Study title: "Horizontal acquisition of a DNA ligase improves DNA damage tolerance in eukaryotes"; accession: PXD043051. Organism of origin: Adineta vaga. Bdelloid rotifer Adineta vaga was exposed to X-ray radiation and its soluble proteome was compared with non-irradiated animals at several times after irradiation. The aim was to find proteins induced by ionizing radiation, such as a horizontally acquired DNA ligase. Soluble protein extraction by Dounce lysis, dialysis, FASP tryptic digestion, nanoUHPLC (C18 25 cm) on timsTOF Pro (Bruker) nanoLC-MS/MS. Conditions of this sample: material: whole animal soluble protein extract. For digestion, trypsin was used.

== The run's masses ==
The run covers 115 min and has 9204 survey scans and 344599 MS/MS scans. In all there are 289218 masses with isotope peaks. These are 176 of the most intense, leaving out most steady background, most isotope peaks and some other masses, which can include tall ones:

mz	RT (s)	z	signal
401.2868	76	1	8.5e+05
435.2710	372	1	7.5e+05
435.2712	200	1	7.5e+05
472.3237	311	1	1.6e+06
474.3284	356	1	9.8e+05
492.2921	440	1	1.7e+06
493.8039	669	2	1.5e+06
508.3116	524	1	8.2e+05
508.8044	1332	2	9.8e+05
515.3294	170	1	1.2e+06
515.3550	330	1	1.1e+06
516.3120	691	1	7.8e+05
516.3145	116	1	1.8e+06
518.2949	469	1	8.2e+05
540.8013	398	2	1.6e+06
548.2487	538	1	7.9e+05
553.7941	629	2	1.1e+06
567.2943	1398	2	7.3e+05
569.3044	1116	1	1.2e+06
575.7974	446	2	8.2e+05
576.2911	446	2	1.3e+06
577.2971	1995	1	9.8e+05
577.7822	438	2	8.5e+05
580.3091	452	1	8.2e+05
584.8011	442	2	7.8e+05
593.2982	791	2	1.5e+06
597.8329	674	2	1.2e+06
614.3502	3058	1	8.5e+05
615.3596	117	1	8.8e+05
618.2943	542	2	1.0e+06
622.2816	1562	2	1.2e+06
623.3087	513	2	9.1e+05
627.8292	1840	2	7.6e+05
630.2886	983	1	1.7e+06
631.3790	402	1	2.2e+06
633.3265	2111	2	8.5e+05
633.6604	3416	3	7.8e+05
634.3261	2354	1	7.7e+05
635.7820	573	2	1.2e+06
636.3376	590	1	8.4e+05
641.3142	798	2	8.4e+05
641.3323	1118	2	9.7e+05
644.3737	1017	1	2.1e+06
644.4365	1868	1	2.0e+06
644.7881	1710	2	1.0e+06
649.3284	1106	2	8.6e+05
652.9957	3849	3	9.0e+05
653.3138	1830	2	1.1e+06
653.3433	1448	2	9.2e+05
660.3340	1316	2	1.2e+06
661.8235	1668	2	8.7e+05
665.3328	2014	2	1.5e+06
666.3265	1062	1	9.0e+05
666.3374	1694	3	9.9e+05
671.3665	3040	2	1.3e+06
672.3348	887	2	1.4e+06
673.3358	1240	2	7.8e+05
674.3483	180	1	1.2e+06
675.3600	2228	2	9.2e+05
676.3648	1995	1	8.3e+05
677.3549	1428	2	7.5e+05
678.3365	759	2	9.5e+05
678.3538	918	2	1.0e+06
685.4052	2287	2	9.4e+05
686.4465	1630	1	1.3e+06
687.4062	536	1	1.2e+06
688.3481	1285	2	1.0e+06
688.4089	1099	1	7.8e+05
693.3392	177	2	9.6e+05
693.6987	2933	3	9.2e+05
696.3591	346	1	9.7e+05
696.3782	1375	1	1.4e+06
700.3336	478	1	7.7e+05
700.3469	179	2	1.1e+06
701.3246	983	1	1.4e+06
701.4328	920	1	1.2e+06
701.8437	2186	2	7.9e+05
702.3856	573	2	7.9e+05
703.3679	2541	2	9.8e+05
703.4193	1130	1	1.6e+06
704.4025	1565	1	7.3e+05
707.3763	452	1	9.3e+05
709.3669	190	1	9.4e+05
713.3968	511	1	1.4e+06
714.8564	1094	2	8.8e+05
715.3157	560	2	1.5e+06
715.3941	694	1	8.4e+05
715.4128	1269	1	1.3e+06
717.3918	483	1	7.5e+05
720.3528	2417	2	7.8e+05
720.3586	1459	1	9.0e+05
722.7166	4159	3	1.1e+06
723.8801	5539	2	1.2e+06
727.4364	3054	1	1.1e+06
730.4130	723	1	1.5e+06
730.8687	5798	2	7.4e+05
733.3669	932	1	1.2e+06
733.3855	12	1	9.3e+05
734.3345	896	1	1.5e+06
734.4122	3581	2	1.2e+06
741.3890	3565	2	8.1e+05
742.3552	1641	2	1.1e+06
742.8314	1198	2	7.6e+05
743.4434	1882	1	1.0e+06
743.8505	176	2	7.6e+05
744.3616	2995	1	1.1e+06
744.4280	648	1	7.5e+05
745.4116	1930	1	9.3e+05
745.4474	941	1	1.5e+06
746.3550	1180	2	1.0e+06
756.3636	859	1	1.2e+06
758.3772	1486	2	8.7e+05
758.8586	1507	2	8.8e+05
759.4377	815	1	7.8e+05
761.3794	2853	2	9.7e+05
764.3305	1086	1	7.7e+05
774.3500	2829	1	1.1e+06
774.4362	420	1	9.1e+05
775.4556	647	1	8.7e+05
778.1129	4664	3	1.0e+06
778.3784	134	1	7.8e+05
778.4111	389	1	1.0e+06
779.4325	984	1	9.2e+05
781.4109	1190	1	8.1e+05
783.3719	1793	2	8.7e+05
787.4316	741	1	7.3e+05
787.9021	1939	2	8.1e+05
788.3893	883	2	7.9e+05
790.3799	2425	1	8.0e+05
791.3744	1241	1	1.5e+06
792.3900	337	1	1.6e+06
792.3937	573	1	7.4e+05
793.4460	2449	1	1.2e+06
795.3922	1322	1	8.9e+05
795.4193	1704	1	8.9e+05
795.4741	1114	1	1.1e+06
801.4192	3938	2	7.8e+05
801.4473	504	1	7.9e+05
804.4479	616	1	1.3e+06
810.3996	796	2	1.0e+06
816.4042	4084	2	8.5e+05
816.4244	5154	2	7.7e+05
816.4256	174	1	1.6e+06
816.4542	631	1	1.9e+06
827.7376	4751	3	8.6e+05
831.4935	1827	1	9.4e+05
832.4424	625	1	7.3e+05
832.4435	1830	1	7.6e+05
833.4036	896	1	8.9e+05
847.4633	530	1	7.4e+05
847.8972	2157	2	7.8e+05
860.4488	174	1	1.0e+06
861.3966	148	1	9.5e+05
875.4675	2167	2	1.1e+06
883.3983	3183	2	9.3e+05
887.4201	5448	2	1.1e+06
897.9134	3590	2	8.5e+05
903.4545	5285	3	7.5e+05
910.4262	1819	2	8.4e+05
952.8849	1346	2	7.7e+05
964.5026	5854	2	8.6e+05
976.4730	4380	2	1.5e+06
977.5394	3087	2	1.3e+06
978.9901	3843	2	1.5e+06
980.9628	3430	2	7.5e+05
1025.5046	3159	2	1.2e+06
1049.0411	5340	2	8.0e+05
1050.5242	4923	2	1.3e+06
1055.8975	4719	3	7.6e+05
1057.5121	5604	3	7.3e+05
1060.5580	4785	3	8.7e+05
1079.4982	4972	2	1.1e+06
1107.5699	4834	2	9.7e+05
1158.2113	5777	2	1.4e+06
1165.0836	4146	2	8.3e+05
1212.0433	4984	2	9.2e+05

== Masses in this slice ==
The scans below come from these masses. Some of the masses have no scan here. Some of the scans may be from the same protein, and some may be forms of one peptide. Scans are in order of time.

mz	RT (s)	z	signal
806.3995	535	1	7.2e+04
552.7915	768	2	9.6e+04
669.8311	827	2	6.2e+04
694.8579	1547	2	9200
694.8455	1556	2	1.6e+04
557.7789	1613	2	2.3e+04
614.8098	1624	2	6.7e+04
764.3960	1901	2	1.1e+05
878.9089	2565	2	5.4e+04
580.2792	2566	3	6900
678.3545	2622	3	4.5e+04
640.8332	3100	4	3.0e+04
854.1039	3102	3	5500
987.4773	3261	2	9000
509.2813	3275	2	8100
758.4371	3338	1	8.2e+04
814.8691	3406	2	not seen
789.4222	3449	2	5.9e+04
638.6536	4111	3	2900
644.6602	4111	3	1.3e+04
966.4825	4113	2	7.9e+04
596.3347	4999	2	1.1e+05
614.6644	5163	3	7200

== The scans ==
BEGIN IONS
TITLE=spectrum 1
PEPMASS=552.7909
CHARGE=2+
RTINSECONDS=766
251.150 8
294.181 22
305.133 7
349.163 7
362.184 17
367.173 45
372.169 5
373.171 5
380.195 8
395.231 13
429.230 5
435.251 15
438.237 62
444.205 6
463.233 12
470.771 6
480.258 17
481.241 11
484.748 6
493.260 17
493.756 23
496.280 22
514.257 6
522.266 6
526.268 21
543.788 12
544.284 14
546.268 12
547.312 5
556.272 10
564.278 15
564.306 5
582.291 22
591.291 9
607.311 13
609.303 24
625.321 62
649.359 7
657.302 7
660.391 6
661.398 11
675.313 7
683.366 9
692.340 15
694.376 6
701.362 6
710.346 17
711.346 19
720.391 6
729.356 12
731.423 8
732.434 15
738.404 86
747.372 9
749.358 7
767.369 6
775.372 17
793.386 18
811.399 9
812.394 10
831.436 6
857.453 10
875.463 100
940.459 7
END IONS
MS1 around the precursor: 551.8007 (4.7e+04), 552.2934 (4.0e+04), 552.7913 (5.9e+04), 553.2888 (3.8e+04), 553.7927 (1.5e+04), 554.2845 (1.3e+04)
Rank 1: TQHLETTFK (99%)
From: Ribosome maturation protein SBDS (BJG266_LOCUS8291, A0A813WVT1, Adineta steineri)
Ion assignments: 251.150 -> internal HL, 294.181 -> y2, 349.163 -> b3-H2O, 362.184 -> internal HLE-H2O, 367.173 -> b3, 380.195 -> internal HLE, 395.231 -> y3, 429.230 -> y7-H2O²⁺, 438.237 -> y7²⁺, 463.233 -> b4-NH3, 480.258 -> b4, 481.241 -> internal HLET, 493.260 -> y8-H2O²⁺, 493.756 -> y8-NH3²⁺, 496.280 -> y4, 543.788 -> prec-H2O²⁺, 591.291 -> b5-H2O, 607.311 -> y5-H2O, 609.303 -> b5, 625.321 -> y5, 692.340 -> b6-H2O, 710.346 -> b6, 720.391 -> y6-H2O, 738.404 -> y6, 793.386 -> b7-H2O, 811.399 -> b7, 857.453 -> y7-H2O, 875.463 -> y7, 940.459 -> b8-H2O

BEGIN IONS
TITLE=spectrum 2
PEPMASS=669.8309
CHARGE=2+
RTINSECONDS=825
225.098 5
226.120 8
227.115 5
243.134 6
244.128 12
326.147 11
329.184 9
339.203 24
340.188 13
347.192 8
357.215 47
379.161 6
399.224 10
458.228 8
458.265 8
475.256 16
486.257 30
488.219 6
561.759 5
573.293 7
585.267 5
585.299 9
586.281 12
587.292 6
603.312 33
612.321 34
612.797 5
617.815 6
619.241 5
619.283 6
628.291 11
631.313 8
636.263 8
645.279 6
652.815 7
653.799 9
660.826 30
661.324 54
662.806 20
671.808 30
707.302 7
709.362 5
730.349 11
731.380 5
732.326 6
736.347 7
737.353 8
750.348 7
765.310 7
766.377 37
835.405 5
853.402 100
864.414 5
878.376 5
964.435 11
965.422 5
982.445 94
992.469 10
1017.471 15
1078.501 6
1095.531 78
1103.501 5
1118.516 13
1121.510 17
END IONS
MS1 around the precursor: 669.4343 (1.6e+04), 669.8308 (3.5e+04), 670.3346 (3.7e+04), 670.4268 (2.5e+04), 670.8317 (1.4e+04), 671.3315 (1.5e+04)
Rank 1: DKLESYQQEAK (99%)
From: Uncharacterized protein (XAT740_LOCUS53868, A0A816EAS6, Adineta ricciae)
Ion assignments: 226.120 -> b2-H2O, 243.134 -> internal LE, 244.128 -> b2, 329.184 -> y3-H2O, 339.203 -> b3-H2O, 340.188 -> b3-NH3, 347.192 -> y3, 357.215 -> b3, 379.161 -> internal SYQ, 458.228 -> y4-NH3, 458.265 -> a4, 475.256 -> y4, 486.257 -> b4, 488.219 -> b8-NH3²⁺, 573.293 -> b5, 585.299 -> y5-H2O, 586.281 -> y5-NH3, 603.312 -> y5, 612.321 -> y10²⁺, 660.826 -> prec-H2O²⁺, 661.324 -> prec-NH3²⁺, 736.347 -> b6, 766.377 -> y6, 835.405 -> y7-H2O, 853.402 -> y7, 864.414 -> b7, 964.435 -> y8-H2O, 965.422 -> y8-NH3, 982.445 -> y8, 992.469 -> b8, 1078.501 -> y9-NH3, 1095.531 -> y9, 1103.501 -> b9-H2O, 1121.510 -> b9

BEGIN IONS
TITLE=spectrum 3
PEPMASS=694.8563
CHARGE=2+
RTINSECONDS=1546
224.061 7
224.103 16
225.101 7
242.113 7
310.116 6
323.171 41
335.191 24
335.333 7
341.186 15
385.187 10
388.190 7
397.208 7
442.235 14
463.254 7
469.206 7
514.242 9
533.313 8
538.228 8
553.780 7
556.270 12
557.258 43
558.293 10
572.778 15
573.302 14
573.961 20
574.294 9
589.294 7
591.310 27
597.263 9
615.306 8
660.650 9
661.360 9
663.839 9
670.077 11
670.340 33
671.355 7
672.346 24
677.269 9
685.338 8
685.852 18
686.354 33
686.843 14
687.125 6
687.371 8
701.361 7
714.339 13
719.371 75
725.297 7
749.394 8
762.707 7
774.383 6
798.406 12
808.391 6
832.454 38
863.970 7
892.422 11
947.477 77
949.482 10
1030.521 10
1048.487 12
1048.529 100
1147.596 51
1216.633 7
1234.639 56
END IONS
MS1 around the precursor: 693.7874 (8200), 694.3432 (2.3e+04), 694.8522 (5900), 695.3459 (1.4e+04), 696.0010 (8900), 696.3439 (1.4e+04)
Rank 1: (cam)-PSVTDIQQQTSK (85%)
From: Uncharacterized protein (XAT740_LOCUS53868, A0A816EAS6, Adineta ricciae)
Ion assignments: 224.103 -> b2-H2O, 242.113 -> b2, 323.171 -> b3-H2O, 335.191 -> y3, 341.186 -> b3, 385.187 -> internal QQQ, 442.235 -> b4, 463.254 -> y4, 557.258 -> b5, 573.302 -> y5-H2O, 574.294 -> y10²⁺, 591.310 -> y5, 670.340 -> b6, 685.852 -> prec-H2O²⁺, 686.354 -> prec-NH3²⁺, 701.361 -> y6-H2O, 719.371 -> y6, 798.406 -> b7, 832.454 -> y7, 947.477 -> y8, 1030.521 -> y9-H2O, 1048.529 -> y9, 1147.596 -> y10, 1216.633 -> y11-H2O, 1234.639 -> y11

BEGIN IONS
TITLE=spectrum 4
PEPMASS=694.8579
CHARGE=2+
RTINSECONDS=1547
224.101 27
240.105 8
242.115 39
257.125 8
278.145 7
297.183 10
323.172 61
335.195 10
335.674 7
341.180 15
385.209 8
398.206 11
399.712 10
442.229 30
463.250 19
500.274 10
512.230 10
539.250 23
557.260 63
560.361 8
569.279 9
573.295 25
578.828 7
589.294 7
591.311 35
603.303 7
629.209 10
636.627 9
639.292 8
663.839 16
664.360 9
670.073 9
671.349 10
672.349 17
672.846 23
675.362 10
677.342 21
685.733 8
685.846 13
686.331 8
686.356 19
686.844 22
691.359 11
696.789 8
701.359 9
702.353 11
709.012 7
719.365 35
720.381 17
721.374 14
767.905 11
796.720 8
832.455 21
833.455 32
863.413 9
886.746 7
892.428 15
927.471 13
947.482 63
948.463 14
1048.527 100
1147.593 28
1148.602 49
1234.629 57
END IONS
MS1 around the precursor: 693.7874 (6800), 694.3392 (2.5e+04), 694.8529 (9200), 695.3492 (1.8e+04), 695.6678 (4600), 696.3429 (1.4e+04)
The same precursor as scan 3 and at about the same time. Recurring here: scan 3's y4, y5, y6, y7, y8, y9, y10 and y11.
Rank 1: (cam)-PSVTDIQQQTSK (85%)
From: Uncharacterized protein (XAT740_LOCUS53868, A0A816EAS6, Adineta ricciae)
Ion assignments: 224.101 -> b2-H2O, 242.115 -> b2, 257.125 -> internal QQ, 323.172 -> b3-H2O, 335.195 -> y3, 341.180 -> b3, 442.229 -> b4, 463.250 -> y4, 539.250 -> b5-H2O, 557.260 -> b5, 573.295 -> y5-H2O, 591.311 -> y5, 685.846 -> prec-H2O²⁺, 686.331 -> prec-NH3²⁺, 701.359 -> y6-H2O, 702.353 -> y6-NH3, 719.365 -> y6, 832.455 -> y7, 947.482 -> y8, 1048.527 -> y9, 1147.593 -> y10, 1234.629 -> y11

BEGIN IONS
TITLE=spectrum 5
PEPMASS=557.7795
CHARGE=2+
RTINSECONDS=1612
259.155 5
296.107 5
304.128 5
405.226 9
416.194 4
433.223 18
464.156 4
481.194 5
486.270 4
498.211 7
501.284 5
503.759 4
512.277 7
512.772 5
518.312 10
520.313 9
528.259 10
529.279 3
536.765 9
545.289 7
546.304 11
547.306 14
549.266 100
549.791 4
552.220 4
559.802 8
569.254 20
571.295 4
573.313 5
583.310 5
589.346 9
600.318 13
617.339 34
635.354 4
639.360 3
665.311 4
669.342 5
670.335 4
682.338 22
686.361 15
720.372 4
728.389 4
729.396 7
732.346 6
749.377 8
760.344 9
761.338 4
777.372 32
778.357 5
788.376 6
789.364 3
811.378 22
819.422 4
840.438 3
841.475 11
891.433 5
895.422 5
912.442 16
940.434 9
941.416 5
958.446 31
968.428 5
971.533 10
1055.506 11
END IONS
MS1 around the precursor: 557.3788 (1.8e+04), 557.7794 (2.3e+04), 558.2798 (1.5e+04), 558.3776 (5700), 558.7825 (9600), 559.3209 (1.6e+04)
Rank 1: RFEIAC(cam)YR (99%)
From: Ribosome maturation protein SBDS (BJG266_LOCUS8291, A0A813WVT1, Adineta steineri)
Ion assignments: 405.226 -> a3, 416.194 -> b3-NH3, 433.223 -> b3, 481.194 -> y3-NH3, 498.211 -> y3, 518.312 -> a4, 529.279 -> b4-NH3, 546.304 -> b4, 549.266 -> prec-NH3²⁺, 552.220 -> y4-NH3, 569.254 -> y4, 589.346 -> a5, 600.318 -> b5-NH3, 617.339 -> b5, 665.311 -> y5-NH3, 682.338 -> y5, 749.377 -> a6, 760.344 -> b6-NH3, 777.372 -> b6, 811.378 -> y6, 912.442 -> a7, 940.434 -> b7, 941.416 -> y7-NH3, 958.446 -> y7

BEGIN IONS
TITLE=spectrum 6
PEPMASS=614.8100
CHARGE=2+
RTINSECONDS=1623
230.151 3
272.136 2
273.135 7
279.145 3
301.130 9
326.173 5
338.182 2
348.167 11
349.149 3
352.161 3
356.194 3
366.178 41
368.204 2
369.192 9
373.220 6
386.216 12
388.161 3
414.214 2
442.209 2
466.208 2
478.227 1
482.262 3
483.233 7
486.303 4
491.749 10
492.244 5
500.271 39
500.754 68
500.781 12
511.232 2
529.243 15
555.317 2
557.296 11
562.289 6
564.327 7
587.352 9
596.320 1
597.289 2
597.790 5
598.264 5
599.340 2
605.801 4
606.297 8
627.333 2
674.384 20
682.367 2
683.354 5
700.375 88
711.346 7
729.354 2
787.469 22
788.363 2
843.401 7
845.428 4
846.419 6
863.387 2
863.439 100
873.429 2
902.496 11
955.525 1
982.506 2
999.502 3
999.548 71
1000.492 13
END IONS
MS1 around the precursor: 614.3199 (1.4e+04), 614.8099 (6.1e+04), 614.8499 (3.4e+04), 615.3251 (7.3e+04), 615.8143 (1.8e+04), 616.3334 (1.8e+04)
Rank 1: DIHYSINPNR (99%)
From: Ribosome maturation protein SBDS (BJG266_LOCUS8291, A0A813WVT1, Adineta steineri)
Ion assignments: 272.136 -> y2-NH3, 273.135 -> internal HY-CO, 301.130 -> internal HY, 338.182 -> a3, 348.167 -> b3-H2O, 366.178 -> b3, 368.204 -> y3-H2O, 369.192 -> y3-NH3, 386.216 -> y3, 388.161 -> internal HYS, 414.214 -> internal IHY, 478.227 -> internal YSIN, 483.233 -> y4-NH3, 491.749 -> y8-H2O²⁺, 492.244 -> y8-NH3²⁺, 500.754 -> y8²⁺, 511.232 -> b4-H2O, 529.243 -> b4, 557.296 -> y9²⁺, 596.320 -> y5-NH3, 598.264 -> b5-H2O, 605.801 -> prec-H2O²⁺, 606.297 -> prec-NH3²⁺, 682.367 -> y6-H2O, 683.354 -> y6-NH3, 700.375 -> y6, 711.346 -> b6-H2O, 729.354 -> b6, 843.401 -> b7, 845.428 -> y7-H2O, 846.419 -> y7-NH3, 863.439 -> y7, 1000.492 -> y8
Another precursor seems to contribute: TKPDLSTLPTR (2+), giving 230.151 -> b2, 373.220 -> y3, 486.303 -> y4, 555.317 -> b5, 587.352 -> y5, 674.384 -> y6, 787.469 -> y7, 902.496 -> y8, 999.548 -> y9

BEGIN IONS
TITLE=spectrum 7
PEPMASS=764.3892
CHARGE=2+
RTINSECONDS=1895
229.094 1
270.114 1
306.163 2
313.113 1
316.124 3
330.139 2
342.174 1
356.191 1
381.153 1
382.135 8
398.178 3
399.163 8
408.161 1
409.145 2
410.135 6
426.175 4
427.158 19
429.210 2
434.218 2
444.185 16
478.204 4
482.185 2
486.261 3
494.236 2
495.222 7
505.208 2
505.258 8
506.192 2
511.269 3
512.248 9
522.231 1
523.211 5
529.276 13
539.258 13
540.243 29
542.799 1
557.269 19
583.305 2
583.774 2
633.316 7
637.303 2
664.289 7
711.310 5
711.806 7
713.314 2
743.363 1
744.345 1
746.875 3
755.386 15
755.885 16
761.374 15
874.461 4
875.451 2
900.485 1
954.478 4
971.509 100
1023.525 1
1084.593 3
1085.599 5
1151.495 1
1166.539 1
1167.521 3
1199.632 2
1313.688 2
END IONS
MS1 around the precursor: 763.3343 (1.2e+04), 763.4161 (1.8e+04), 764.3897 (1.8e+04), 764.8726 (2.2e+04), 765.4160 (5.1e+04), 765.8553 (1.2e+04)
Rank 1: QSNNIPIQQAQMR (99%)
From: Ribosome maturation protein SBDS (BJG266_LOCUS8291, A0A813WVT1, Adineta steineri)
Ion assignments: 229.094 -> internal NN, 306.163 -> y2, 313.113 -> b3-NH3, 316.124 -> internal SNN, 330.139 -> b3, 426.175 -> b4-H2O, 427.158 -> b4-NH3, 429.210 -> internal SNNI, 434.218 -> y3, 444.185 -> b4, 486.261 -> y8²⁺, 505.258 -> y4, 529.276 -> a5, 539.258 -> b5-H2O, 540.243 -> b5-NH3, 542.799 -> y9²⁺, 557.269 -> b5, 633.316 -> y5, 637.303 -> b6-NH3, 744.345 -> y6-NH3, 755.386 -> prec-H2O²⁺, 755.885 -> prec-NH3²⁺, 761.374 -> y6, 874.461 -> y7, 954.478 -> y8-NH3, 971.509 -> y8, 1023.525 -> b9, 1084.593 -> y9

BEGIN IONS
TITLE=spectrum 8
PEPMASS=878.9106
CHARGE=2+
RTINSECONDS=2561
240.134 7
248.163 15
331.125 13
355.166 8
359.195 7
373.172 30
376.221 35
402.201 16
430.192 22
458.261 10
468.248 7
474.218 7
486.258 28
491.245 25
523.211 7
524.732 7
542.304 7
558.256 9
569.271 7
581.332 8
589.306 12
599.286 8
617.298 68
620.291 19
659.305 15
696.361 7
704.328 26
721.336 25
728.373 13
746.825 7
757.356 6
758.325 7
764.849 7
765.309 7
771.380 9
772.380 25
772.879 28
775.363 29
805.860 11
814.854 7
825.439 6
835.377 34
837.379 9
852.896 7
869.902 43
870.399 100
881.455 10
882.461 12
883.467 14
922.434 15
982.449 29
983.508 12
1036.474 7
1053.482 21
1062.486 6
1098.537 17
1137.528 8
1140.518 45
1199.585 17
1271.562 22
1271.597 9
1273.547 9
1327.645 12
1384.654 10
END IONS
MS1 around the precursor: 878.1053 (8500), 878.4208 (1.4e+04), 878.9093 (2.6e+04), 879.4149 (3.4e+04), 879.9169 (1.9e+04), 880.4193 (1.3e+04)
Rank 1: KEDLMSAFNTEDQTK (99%)
From: Ribosome maturation protein SBDS (BJG266_LOCUS8291, A0A813WVT1, Adineta steineri)
Ion assignments: 240.134 -> b2-H2O, 248.163 -> y2, 355.166 -> b3-H2O, 359.195 -> y3-NH3, 373.172 -> b3, 376.221 -> y3, 458.261 -> a4, 468.248 -> b4-H2O, 474.218 -> y4-NH3, 486.258 -> b4, 491.245 -> y4, 569.271 -> b10²⁺, 589.306 -> a5, 599.286 -> b5-H2O, 617.298 -> b5, 620.291 -> y5, 704.328 -> b6, 721.336 -> y6, 746.825 -> b13-NH3²⁺, 757.356 -> b7-H2O, 775.363 -> b7, 805.860 -> b14²⁺, 814.854 -> y14²⁺, 835.377 -> y7, 869.902 -> prec-H2O²⁺, 870.399 -> prec-NH3²⁺, 922.434 -> b8, 982.449 -> y8, 1036.474 -> b9, 1053.482 -> y9, 1137.528 -> b10, 1140.518 -> y10, 1271.562 -> y11, 1384.654 -> y12

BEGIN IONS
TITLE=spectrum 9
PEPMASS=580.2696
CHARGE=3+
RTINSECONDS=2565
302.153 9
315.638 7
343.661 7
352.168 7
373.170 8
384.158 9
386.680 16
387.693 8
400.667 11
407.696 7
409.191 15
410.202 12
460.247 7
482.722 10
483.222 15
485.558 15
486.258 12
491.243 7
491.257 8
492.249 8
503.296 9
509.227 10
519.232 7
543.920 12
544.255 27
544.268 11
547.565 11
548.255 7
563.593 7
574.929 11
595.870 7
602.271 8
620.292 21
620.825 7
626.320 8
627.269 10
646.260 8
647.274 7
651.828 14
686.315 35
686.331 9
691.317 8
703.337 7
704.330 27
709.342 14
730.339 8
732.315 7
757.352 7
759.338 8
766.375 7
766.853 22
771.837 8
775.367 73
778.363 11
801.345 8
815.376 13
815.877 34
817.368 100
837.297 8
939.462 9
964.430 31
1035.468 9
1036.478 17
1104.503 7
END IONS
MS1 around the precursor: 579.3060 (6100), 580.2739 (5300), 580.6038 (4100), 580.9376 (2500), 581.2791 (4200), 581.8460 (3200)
Against scan 8, this peptide measures about 18.02 Da lighter. Recurring here: that scan's b3, b4, b6, b7, b9, y4 and y5. Shifted by that mass: scan 8's y7 to 817.368, y8 to 964.430, y9 to 1035.468.
Rank 1: KEDLMSAFNT(-h2o)EDQTK (85%)
From: Ribosome maturation protein SBDS (BJG266_LOCUS8291, A0A813WVT1, Adineta steineri)
Ion assignments: 343.661 -> b6-H2O²⁺, 352.168 -> y6²⁺, 373.170 -> b3, 400.667 -> y7-NH3²⁺, 409.191 -> y7²⁺, 482.722 -> y8²⁺, 486.258 -> b4, 491.243 -> y4, 509.227 -> y9-H2O²⁺, 602.271 -> y5-H2O, 620.292 -> y5, 627.269 -> y11²⁺, 686.315 -> b6-H2O, 703.337 -> y6, 704.330 -> b6, 732.315 -> y13-H2O²⁺, 757.352 -> b7-H2O, 775.367 -> b7, 817.368 -> y7, 964.430 -> y8, 1035.468 -> y9, 1036.478 -> b9, 1104.503 -> y10-H2O

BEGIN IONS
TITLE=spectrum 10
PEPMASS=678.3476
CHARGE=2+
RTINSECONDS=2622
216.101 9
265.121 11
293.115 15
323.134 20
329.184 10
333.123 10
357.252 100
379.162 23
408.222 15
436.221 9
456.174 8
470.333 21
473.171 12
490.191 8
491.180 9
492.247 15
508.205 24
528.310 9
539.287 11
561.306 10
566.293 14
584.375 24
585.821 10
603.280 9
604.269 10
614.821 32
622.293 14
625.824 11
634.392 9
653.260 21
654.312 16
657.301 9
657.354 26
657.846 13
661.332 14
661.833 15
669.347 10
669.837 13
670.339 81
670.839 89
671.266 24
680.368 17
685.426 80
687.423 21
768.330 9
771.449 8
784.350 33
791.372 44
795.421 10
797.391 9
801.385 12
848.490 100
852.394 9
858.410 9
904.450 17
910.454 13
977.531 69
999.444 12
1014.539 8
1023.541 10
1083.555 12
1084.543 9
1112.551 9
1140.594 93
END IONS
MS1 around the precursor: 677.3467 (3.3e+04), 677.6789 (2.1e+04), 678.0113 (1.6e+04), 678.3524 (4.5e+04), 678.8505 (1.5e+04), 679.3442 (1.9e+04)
Rank 1: YENTYNLTIPK (50%)
From: ADP-ribosylhydrolase ARH3 (EDS130_LOCUS20256, A0A814PHF9, Adineta ricciae), if the peptide is right
Ion assignments: 265.121 -> a2, 293.115 -> b2, 329.184 -> internal NLT, 357.252 -> y3, 379.162 -> a3, 490.191 -> b4-H2O, 491.180 -> b4-NH3, 492.247 -> internal TYNL, 508.205 -> b4, 653.260 -> b5-H2O, 669.347 -> prec-H2O²⁺, 669.837 -> prec-NH3²⁺, 671.266 -> b5, 685.426 -> y6, 848.490 -> y7, 999.444 -> b8

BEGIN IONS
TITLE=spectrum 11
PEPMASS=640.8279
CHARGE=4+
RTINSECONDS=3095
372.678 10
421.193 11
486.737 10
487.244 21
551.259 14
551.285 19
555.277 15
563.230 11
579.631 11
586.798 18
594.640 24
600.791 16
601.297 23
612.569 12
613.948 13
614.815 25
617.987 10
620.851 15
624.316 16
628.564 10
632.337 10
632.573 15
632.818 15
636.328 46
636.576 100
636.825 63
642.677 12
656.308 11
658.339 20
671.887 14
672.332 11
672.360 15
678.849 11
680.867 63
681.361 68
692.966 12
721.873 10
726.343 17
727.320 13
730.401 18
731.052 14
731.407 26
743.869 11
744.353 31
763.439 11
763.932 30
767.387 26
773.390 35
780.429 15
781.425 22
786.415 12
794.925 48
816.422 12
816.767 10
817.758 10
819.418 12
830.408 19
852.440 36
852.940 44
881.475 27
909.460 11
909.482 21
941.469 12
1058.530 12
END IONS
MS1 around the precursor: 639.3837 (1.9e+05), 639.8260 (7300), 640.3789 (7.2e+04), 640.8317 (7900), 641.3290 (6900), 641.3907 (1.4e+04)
Rank 1: NKEEKDLDEVLQTHTVFSNVSK (45%); NKEEKDIDEVLQTHTVFSNVSK (45%)
Mass alone cannot separate the I and L versions.
From: Ribosome maturation protein SBDS (BJG266_LOCUS8291, A0A813WVT1, Adineta steineri)
Ion assignments, assuming the first: 372.678 -> b6²⁺, 486.737 -> b8²⁺, 551.259 -> b9²⁺, 551.285 -> y10-H2O²⁺, 600.791 -> b10²⁺, 601.297 -> b10²⁺+i, 624.316 -> y11²⁺, 636.328 -> prec-H2O⁴⁺, 636.576 -> prec-NH3⁴⁺, 636.825 -> prec-NH3⁴⁺+i, 672.360 -> y12-NH3²⁺, 680.867 -> y12²⁺, 681.361 -> y6, 726.343 -> b6-H2O, 727.320 -> b6-NH3, 730.401 -> y13²⁺, 744.353 -> b6, 773.390 -> y20³⁺, 780.429 -> y7, 786.415 -> y14-NH3²⁺, 794.925 -> y14²⁺, 852.440 -> y15²⁺, 852.940 -> y15²⁺+i, 881.475 -> y8

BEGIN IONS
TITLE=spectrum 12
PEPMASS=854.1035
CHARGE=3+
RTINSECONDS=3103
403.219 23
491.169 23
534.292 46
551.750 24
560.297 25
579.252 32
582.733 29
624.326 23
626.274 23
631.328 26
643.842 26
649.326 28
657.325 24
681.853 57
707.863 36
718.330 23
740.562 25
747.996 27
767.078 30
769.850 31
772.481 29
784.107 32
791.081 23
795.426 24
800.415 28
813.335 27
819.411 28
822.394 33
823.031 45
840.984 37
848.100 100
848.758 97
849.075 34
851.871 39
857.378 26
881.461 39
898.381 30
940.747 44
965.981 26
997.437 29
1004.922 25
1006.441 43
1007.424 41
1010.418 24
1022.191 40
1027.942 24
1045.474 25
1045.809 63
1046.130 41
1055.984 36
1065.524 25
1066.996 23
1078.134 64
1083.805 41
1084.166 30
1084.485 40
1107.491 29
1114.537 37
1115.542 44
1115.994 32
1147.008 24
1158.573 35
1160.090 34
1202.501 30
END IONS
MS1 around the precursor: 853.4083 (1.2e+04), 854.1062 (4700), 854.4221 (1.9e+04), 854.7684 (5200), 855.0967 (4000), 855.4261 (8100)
Rank 1: NKEEKDLDEVLQTHTVFSNVSK (30%); NKEEKDIDEVLQTHTVFSNVSK (30%)
Mass alone cannot separate the I and L versions.
From: Ribosome maturation protein SBDS (BJG266_LOCUS8291, A0A813WVT1, Adineta steineri), if the peptide is right
Ion assignments, assuming the first: 534.292 -> y5, 560.297 -> y10²⁺, 624.326 -> y11²⁺, 657.325 -> b11²⁺, 848.100 -> prec-H2O³⁺, 881.461 -> y8, 1084.485 -> b9-NH3, 1114.537 -> b19²⁺

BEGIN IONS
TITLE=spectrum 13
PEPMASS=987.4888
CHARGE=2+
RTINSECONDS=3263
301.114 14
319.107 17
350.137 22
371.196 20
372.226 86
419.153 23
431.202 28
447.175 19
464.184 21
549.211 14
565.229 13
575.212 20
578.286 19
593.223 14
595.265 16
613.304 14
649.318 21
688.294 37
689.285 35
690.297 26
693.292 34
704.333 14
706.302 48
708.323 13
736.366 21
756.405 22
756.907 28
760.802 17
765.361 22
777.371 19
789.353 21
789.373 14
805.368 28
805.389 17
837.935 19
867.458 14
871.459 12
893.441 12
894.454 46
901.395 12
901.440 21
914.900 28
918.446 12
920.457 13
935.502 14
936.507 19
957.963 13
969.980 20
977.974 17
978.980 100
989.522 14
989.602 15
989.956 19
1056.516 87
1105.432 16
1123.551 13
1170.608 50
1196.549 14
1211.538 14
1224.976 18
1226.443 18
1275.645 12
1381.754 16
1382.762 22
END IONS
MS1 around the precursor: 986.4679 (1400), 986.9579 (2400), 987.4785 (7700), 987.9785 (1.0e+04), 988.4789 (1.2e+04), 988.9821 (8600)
Rank 1: ENGYELVIYDSYRPQK (99%)
From: D-Ala-D-Ala dipeptidase (IZO911_LOCUS32740, A0A815BYY8, Adineta steineri)
Ion assignments: 301.114 -> b3, 350.137 -> internal GYE, 372.226 -> y3, 464.184 -> b4, 565.229 -> a5, 575.212 -> b5-H2O, 593.223 -> b5, 688.294 -> b6-H2O, 689.285 -> b6-NH3, 706.302 -> b6, 805.368 -> b7, 893.441 -> y7, 901.440 -> b8-NH3, 918.446 -> b8, 978.980 -> prec-NH3²⁺, 1056.516 -> y8, 1196.549 -> b10, 1381.754 -> y11, 1382.762 -> y11+i

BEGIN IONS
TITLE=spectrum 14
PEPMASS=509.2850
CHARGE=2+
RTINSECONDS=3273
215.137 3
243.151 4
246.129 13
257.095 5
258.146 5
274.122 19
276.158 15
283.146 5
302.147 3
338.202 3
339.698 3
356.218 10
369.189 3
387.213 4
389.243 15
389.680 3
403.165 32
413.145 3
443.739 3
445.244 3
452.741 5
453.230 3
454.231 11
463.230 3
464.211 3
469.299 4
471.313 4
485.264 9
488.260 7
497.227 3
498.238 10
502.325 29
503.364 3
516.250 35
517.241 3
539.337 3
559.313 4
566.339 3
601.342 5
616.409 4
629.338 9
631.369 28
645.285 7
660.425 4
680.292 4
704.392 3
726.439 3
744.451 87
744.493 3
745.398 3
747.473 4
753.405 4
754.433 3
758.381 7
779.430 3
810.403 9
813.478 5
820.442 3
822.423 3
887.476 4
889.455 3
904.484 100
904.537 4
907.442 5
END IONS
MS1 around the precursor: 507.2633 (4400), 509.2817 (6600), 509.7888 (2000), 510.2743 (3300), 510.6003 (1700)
Rank 1: IC(cam)LEILEK (99%)
From: Ribosome maturation protein SBDS (BJG266_LOCUS8291, A0A813WVT1, Adineta steineri)
Ion assignments: 243.151 -> y4-NH3²⁺, 246.129 -> a2, 258.146 -> y2-H2O, 274.122 -> b2, 276.158 -> y2, 356.218 -> internal LEI, 369.189 -> b3-H2O, 387.213 -> b3, 389.243 -> y3, 403.165 -> internal C(cam)LE, 443.739 -> y7-H2O²⁺, 452.741 -> y7²⁺, 485.264 -> internal EILE, 498.238 -> b4-H2O, 502.325 -> y4, 516.250 -> b4, 601.342 -> a5, 629.338 -> b5, 631.369 -> y5, 726.439 -> y6-H2O, 744.451 -> y6, 904.484 -> y7

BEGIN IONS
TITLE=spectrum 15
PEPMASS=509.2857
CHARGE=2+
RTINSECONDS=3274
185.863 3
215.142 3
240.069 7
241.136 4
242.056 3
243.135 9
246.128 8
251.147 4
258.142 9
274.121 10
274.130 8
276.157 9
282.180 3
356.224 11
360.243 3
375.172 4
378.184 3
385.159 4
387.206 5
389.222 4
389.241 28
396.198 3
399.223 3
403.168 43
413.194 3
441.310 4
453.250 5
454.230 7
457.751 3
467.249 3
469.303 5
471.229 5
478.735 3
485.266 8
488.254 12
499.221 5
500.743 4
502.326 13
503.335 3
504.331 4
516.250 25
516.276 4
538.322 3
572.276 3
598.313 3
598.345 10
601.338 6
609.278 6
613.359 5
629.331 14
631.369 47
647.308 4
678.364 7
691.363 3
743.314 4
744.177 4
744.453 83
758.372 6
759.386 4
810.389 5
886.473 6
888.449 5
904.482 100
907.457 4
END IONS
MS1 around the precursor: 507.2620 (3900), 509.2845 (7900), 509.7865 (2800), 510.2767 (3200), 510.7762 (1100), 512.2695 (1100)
The same precursor as scan 14 and at about the same time. The peaks in common include that scan's b4, b5, y2, y3, y4, y5, y6 and y7.
Rank 1: IC(cam)LEILEK (99%)
From: Ribosome maturation protein SBDS (BJG266_LOCUS8291, A0A813WVT1, Adineta steineri)
Ion assignments: 215.142 -> internal LE-CO, 243.135 -> internal LE, 246.128 -> a2, 258.142 -> y2-H2O, 274.121 -> b2, 276.157 -> y2, 387.206 -> b3, 389.241 -> y3, 403.168 -> internal C(cam)LE, 469.303 -> internal LEIL, 488.254 -> a4, 502.326 -> y4, 516.250 -> b4, 601.338 -> a5, 613.359 -> y5-H2O, 629.331 -> b5, 631.369 -> y5, 744.453 -> y6, 886.473 -> y7-H2O, 904.482 -> y7

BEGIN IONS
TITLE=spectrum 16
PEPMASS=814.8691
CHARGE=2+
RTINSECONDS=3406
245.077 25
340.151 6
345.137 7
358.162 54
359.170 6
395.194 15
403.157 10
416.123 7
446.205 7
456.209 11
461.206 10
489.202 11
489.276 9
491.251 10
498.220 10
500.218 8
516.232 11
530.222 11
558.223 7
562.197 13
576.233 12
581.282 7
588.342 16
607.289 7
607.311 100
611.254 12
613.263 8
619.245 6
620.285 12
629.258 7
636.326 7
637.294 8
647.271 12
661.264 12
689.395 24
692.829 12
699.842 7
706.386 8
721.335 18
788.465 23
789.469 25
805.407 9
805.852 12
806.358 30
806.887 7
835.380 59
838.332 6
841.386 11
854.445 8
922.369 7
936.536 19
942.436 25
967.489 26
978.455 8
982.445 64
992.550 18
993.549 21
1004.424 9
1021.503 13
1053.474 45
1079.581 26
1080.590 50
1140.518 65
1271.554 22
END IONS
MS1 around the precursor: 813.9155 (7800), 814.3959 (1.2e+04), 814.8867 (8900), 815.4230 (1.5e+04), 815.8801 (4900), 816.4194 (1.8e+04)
Compared with scan 8, this peptide measures about 128.08 Da lighter. Recurring here: scan 8's y4, y5, y6, y7, y8, y9, y10 and y11. Shifted by that mass: that scan's b5 to 489.202 (b4 here), b6 to 576.233 (b5 here), b7 to 647.271 (b6 here).
Rank 1: EDLMSAFNTEDQTK (90%)
From: Ribosome maturation protein SBDS (BJG266_LOCUS8291, A0A813WVT1, Adineta steineri)
Ion assignments: 245.077 -> b2, 340.151 -> b3-H2O, 358.162 -> b3, 461.206 -> a4, 489.202 -> b4, 491.251 -> y4, 558.223 -> b5-H2O, 576.233 -> b5, 620.285 -> y5, 629.258 -> b6-H2O, 647.271 -> b6, 692.829 -> y12²⁺, 721.335 -> y6, 805.852 -> prec-H2O²⁺, 806.358 -> prec-NH3²⁺, 835.380 -> y7, 982.445 -> y8, 1053.474 -> y9, 1140.518 -> y10, 1271.554 -> y11

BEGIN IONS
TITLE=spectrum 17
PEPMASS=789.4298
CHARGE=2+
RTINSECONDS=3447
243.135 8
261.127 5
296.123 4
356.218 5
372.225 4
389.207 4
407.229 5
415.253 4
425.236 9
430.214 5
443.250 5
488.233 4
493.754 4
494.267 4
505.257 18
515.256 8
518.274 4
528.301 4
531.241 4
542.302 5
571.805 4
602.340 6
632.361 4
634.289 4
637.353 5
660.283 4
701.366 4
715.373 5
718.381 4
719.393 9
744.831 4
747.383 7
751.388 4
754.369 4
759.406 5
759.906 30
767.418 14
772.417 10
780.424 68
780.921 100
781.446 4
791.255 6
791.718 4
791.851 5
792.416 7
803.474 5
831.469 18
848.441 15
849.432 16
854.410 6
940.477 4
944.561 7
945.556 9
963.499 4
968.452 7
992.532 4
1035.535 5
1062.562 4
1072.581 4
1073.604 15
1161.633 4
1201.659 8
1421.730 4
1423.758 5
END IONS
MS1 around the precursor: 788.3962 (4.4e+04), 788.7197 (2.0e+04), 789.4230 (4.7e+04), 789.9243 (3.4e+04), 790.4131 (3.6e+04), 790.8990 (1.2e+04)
Rank 1: RPYTISIIEQAMR (99%)
From: a variant or close relative of Ribosome maturation protein SBDS (BJG266_LOCUS8291, A0A813WVT1, Adineta steineri)
Ion assignments: 243.135 -> internal IE, 356.218 -> internal IIE, 407.229 -> b7-H2O²⁺, 415.253 -> internal TISI, 443.250 -> internal SIIE, 488.233 -> y4-NH3, 505.257 -> y4, 518.274 -> b4, 528.301 -> b9-H2O²⁺, 634.289 -> y5, 701.366 -> b6-NH3, 718.381 -> b6, 747.383 -> y6, 780.424 -> prec-H2O²⁺, 780.921 -> prec-NH3²⁺, 803.474 -> a7, 831.469 -> b7, 944.561 -> b8, 1073.604 -> b9, 1161.633 -> y10, 1201.659 -> b10, 1421.730 -> y12

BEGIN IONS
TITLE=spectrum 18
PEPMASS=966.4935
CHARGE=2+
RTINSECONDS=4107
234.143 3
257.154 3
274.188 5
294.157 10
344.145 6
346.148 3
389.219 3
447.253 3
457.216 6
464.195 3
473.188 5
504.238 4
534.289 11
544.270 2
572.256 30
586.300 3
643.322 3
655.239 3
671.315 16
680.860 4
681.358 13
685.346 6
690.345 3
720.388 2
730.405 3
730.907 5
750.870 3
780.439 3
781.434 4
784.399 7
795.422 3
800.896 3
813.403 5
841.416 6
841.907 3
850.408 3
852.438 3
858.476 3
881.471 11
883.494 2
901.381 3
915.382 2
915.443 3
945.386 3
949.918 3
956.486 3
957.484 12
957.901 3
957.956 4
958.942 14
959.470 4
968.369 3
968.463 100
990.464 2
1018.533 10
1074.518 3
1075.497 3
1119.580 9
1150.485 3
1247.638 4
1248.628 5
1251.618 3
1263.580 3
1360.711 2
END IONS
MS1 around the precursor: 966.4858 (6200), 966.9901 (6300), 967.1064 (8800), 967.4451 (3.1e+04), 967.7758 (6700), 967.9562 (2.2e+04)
Rank 1: DLDEVLQTHTVFSNVSK (50%); DIDEVLQTHTVFSNVSK (50%)
Mass alone cannot separate the I and L versions.
From: Ribosome maturation protein SBDS (BJG266_LOCUS8291, A0A813WVT1, Adineta steineri)
Ion assignments, assuming the first: 234.143 -> y2, 344.145 -> b3, 447.253 -> y4, 473.188 -> b4, 534.289 -> y5, 572.256 -> b5, 680.860 -> y12²⁺, 681.358 -> y6, 685.346 -> b6, 730.405 -> y13²⁺, 780.439 -> y7, 813.403 -> b7, 841.416 -> b15-NH3²⁺, 852.438 -> y15²⁺, 881.471 -> y8, 957.484 -> prec-H2O²⁺, 1018.533 -> y9, 1119.580 -> y10, 1247.638 -> y11, 1251.618 -> b11, 1360.711 -> y12

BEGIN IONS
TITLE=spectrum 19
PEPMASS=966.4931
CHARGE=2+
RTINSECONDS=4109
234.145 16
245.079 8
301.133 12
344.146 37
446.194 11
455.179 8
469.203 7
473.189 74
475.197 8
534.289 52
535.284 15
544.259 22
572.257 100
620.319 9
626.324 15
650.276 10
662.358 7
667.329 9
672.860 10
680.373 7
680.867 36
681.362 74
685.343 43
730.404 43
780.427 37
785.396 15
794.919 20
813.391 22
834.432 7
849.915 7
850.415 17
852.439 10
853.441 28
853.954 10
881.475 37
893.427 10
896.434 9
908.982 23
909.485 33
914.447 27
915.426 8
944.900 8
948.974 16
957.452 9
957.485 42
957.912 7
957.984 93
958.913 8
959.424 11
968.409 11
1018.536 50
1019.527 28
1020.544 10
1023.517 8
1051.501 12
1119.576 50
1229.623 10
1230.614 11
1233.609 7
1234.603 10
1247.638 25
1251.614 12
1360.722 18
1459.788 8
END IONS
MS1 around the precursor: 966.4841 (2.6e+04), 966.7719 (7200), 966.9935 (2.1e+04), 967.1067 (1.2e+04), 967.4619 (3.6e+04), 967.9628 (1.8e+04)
Rank 1: DLDEVLQTHTVFSNVSK (50%); DIDEVLQTHTVFSNVSK (50%)
Mass alone cannot separate the I and L versions.
From: Ribosome maturation protein SBDS (BJG266_LOCUS8291, A0A813WVT1, Adineta steineri)
Ion assignments, assuming the first: 234.145 -> y2, 245.079 -> internal DE, 344.146 -> b3, 455.179 -> b4-H2O, 473.189 -> b4, 534.289 -> y5, 544.259 -> a5, 572.257 -> b5, 626.324 -> b11²⁺, 667.329 -> b6-H2O, 680.867 -> y12²⁺, 681.362 -> y6, 685.343 -> b6, 730.404 -> y13²⁺, 780.427 -> y7, 794.919 -> y14²⁺, 813.391 -> b7, 849.915 -> b15²⁺, 852.439 -> y15²⁺, 881.475 -> y8, 893.427 -> b16²⁺, 896.434 -> b8-H2O, 908.982 -> y16²⁺, 909.485 -> y16²⁺+i, 914.447 -> b8, 957.485 -> prec-H2O²⁺, 957.984 -> prec-NH3²⁺, 1018.536 -> y9, 1023.517 -> a9, 1051.501 -> b9, 1119.576 -> y10, 1229.623 -> y11-H2O, 1230.614 -> y11-NH3, 1233.609 -> b11-H2O, 1234.603 -> b11-NH3, 1247.638 -> y11, 1251.614 -> b11, 1360.722 -> y12, 1459.788 -> y13

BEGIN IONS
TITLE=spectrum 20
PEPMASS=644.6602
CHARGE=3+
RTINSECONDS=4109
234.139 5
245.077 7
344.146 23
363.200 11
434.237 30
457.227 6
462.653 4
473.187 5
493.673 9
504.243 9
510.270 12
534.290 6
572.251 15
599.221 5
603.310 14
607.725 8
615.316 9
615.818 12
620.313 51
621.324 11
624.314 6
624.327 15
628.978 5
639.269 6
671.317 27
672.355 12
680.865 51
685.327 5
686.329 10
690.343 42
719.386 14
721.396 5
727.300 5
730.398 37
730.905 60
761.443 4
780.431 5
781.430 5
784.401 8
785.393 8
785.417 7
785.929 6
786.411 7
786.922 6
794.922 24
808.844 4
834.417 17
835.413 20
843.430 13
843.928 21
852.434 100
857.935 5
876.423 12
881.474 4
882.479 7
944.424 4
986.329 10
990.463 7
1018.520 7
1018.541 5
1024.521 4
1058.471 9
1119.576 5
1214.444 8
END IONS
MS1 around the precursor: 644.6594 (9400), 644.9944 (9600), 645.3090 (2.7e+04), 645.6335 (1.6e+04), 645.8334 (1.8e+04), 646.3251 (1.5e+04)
Rank 1: DLDEVLQTHTVFSNVSK (50%); DIDEVLQTHTVFSNVSK (50%)
Mass alone cannot separate the I and L versions.
From: Ribosome maturation protein SBDS (BJG266_LOCUS8291, A0A813WVT1, Adineta steineri)
Ion assignments, assuming the first: 245.077 -> internal DE, 344.146 -> b3, 457.227 -> internal LDEV, 473.187 -> b4, 534.290 -> y5, 572.251 -> b5, 615.316 -> y11-H2O²⁺, 615.818 -> y11-NH3²⁺, 624.327 -> y11²⁺, 672.355 -> y12-NH3²⁺, 680.865 -> y12²⁺, 721.396 -> y13-H2O²⁺, 730.398 -> y13²⁺, 730.905 -> y13²⁺+i, 780.431 -> y7, 785.929 -> y14-H2O²⁺, 786.411 -> y14-NH3²⁺, 794.922 -> y14²⁺, 843.430 -> y15-H2O²⁺, 843.928 -> y15-NH3²⁺, 852.434 -> y15²⁺, 881.474 -> y8, 1018.541 -> y9, 1119.576 -> y10

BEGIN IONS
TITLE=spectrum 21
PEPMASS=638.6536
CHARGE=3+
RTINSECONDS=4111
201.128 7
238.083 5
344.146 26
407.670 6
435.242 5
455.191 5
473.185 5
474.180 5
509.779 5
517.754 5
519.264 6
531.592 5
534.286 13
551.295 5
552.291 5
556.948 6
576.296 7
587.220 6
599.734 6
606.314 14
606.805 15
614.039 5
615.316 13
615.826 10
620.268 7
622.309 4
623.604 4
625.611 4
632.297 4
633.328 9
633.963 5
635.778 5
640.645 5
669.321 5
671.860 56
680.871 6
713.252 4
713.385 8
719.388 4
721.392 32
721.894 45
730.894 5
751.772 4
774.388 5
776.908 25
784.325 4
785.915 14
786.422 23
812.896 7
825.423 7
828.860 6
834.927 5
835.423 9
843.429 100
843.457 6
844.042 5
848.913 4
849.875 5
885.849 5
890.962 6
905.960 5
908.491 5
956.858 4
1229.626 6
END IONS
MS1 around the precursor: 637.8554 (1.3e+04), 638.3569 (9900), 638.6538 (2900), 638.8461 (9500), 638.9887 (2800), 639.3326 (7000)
Rank 1: DIDEVLQT(-h2o)HTVFSNVSK (55%); DLDEVLQT(-h2o)HTVFSNVSK (25%); DLDEVLQTHT(-h2o)VFSNVSK (10%)
From: Ribosome maturation protein SBDS (BJG266_LOCUS8291, A0A813WVT1, Adineta steineri)
Ion assignments, assuming the first: 344.146 -> b3, 473.185 -> b4, 509.779 -> y9²⁺, 534.286 -> y5, 551.295 -> y10²⁺, 606.314 -> y11-H2O²⁺, 606.805 -> y11-NH3²⁺, 615.316 -> y11²⁺, 671.860 -> y12²⁺, 721.392 -> y13²⁺, 721.894 -> y13²⁺+i, 776.908 -> y14-H2O²⁺, 785.915 -> y14²⁺, 786.422 -> y14²⁺+i, 834.927 -> y15-NH3²⁺, 835.423 -> y15-NH3²⁺+i, 843.429 -> y15²⁺, 890.962 -> y16-H2O²⁺, 1229.626 -> y11

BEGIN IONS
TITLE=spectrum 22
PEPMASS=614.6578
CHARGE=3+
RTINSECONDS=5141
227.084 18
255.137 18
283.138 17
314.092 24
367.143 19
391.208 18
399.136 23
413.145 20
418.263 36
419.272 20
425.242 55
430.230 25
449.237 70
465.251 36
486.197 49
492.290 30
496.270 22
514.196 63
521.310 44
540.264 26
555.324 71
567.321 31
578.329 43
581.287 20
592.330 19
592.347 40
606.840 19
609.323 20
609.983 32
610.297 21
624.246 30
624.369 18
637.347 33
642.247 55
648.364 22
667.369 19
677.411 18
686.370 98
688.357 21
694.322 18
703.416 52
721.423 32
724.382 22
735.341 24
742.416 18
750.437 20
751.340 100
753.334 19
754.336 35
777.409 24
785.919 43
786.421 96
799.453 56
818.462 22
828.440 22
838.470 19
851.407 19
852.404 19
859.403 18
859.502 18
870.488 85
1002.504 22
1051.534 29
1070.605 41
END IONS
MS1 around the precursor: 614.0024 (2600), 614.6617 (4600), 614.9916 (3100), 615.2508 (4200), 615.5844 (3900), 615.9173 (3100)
Rank 1: WGDATQLSLAIM(ox)HAIAK (90%); WGDATQLSLAIMH(ox)AIAK (10%)
Too few site-determining ions to place the modification firmly.
From: ADP-ribosylhydrolase ARH3 (EDS130_LOCUS20256, A0A814PHF9, Adineta ricciae)
Ion assignments, assuming the first: 430.230 -> internal TQLS, 492.290 -> y9²⁺, 592.347 -> y11²⁺, 642.247 -> b6-NH3, 686.370 -> y6, 742.416 -> y14²⁺, 799.453 -> y7, 828.440 -> y16²⁺, 859.403 -> b8, 870.488 -> y8, 1070.605 -> y10

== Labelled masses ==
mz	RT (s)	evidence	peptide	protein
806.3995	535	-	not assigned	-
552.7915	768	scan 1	TQHLETTFK	Ribosome maturation protein SBDS (A0A813WVT1)
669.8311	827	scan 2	DKLESYQQEAK	Uncharacterized protein (A0A816EAS6)
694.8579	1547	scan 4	(cam)-PSVTDIQQQTSK	Uncharacterized protein (A0A816EAS6)
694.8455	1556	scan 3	(cam)-PSVTDIQQQTSK	Uncharacterized protein (A0A816EAS6)
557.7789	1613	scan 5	RFEIAC(cam)YR	Ribosome maturation protein SBDS (A0A813WVT1)
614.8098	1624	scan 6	DIHYSINPNR	Ribosome maturation protein SBDS (A0A813WVT1)
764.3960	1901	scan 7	QSNNIPIQQAQMR	Ribosome maturation protein SBDS (A0A813WVT1)
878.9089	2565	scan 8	KEDLMSAFNTEDQTK	Ribosome maturation protein SBDS (A0A813WVT1)
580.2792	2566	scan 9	KEDLMSAFNT(-h2o)EDQTK	Ribosome maturation protein SBDS (A0A813WVT1)
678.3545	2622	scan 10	YENTYNLTIPK (uncertain)	ADP-ribosylhydrolase ARH3 (A0A814PHF9), if the peptide is right
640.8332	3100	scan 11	NKEEKDLDEVLQTHTVFSNVSK (I or L uncertain)	Ribosome maturation protein SBDS (A0A813WVT1)
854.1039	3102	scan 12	NKEEKDLDEVLQTHTVFSNVSK (only a guess)	Ribosome maturation protein SBDS (A0A813WVT1), if the peptide is right
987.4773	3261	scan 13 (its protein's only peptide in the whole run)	ENGYELVIYDSYRPQK	D-Ala-D-Ala dipeptidase (A0A815BYY8) (rests on one peptide)
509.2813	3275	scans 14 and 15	IC(cam)LEILEK	Ribosome maturation protein SBDS (A0A813WVT1)
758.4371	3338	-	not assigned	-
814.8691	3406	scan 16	EDLMSAFNTEDQTK	Ribosome maturation protein SBDS (A0A813WVT1)
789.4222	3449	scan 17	RPYTISIIEQAMR	a variant or close relative of Ribosome maturation protein SBDS (A0A813WVT1)
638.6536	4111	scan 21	DIDEVLQT(-h2o)HTVFSNVSK (site uncertain)	Ribosome maturation protein SBDS (A0A813WVT1)
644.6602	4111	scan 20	DLDEVLQTHTVFSNVSK (I or L uncertain)	Ribosome maturation protein SBDS (A0A813WVT1)
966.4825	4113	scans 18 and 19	DLDEVLQTHTVFSNVSK (I or L uncertain)	Ribosome maturation protein SBDS (A0A813WVT1)
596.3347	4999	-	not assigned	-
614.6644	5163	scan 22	WGDATQLSLAIM(ox)HAIAK (site uncertain)	ADP-ribosylhydrolase ARH3 (A0A814PHF9)

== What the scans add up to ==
- Scans 1, 5, 6, 7, 8, 9, 11, 14, 15, 16, 17, 18, 19, 20 and 21: 11 peptides of Ribosome maturation protein SBDS (BJG266_LOCUS8291, A0A813WVT1, Adineta steineri) or of its close relatives. Scan 12 may belong here too.
- Scans 2, 3 and 4: 2 peptides of Uncharacterized protein (XAT740_LOCUS53868, A0A816EAS6, Adineta ricciae). These scans cover residues 2-13 and 60-70 of its 535 residues.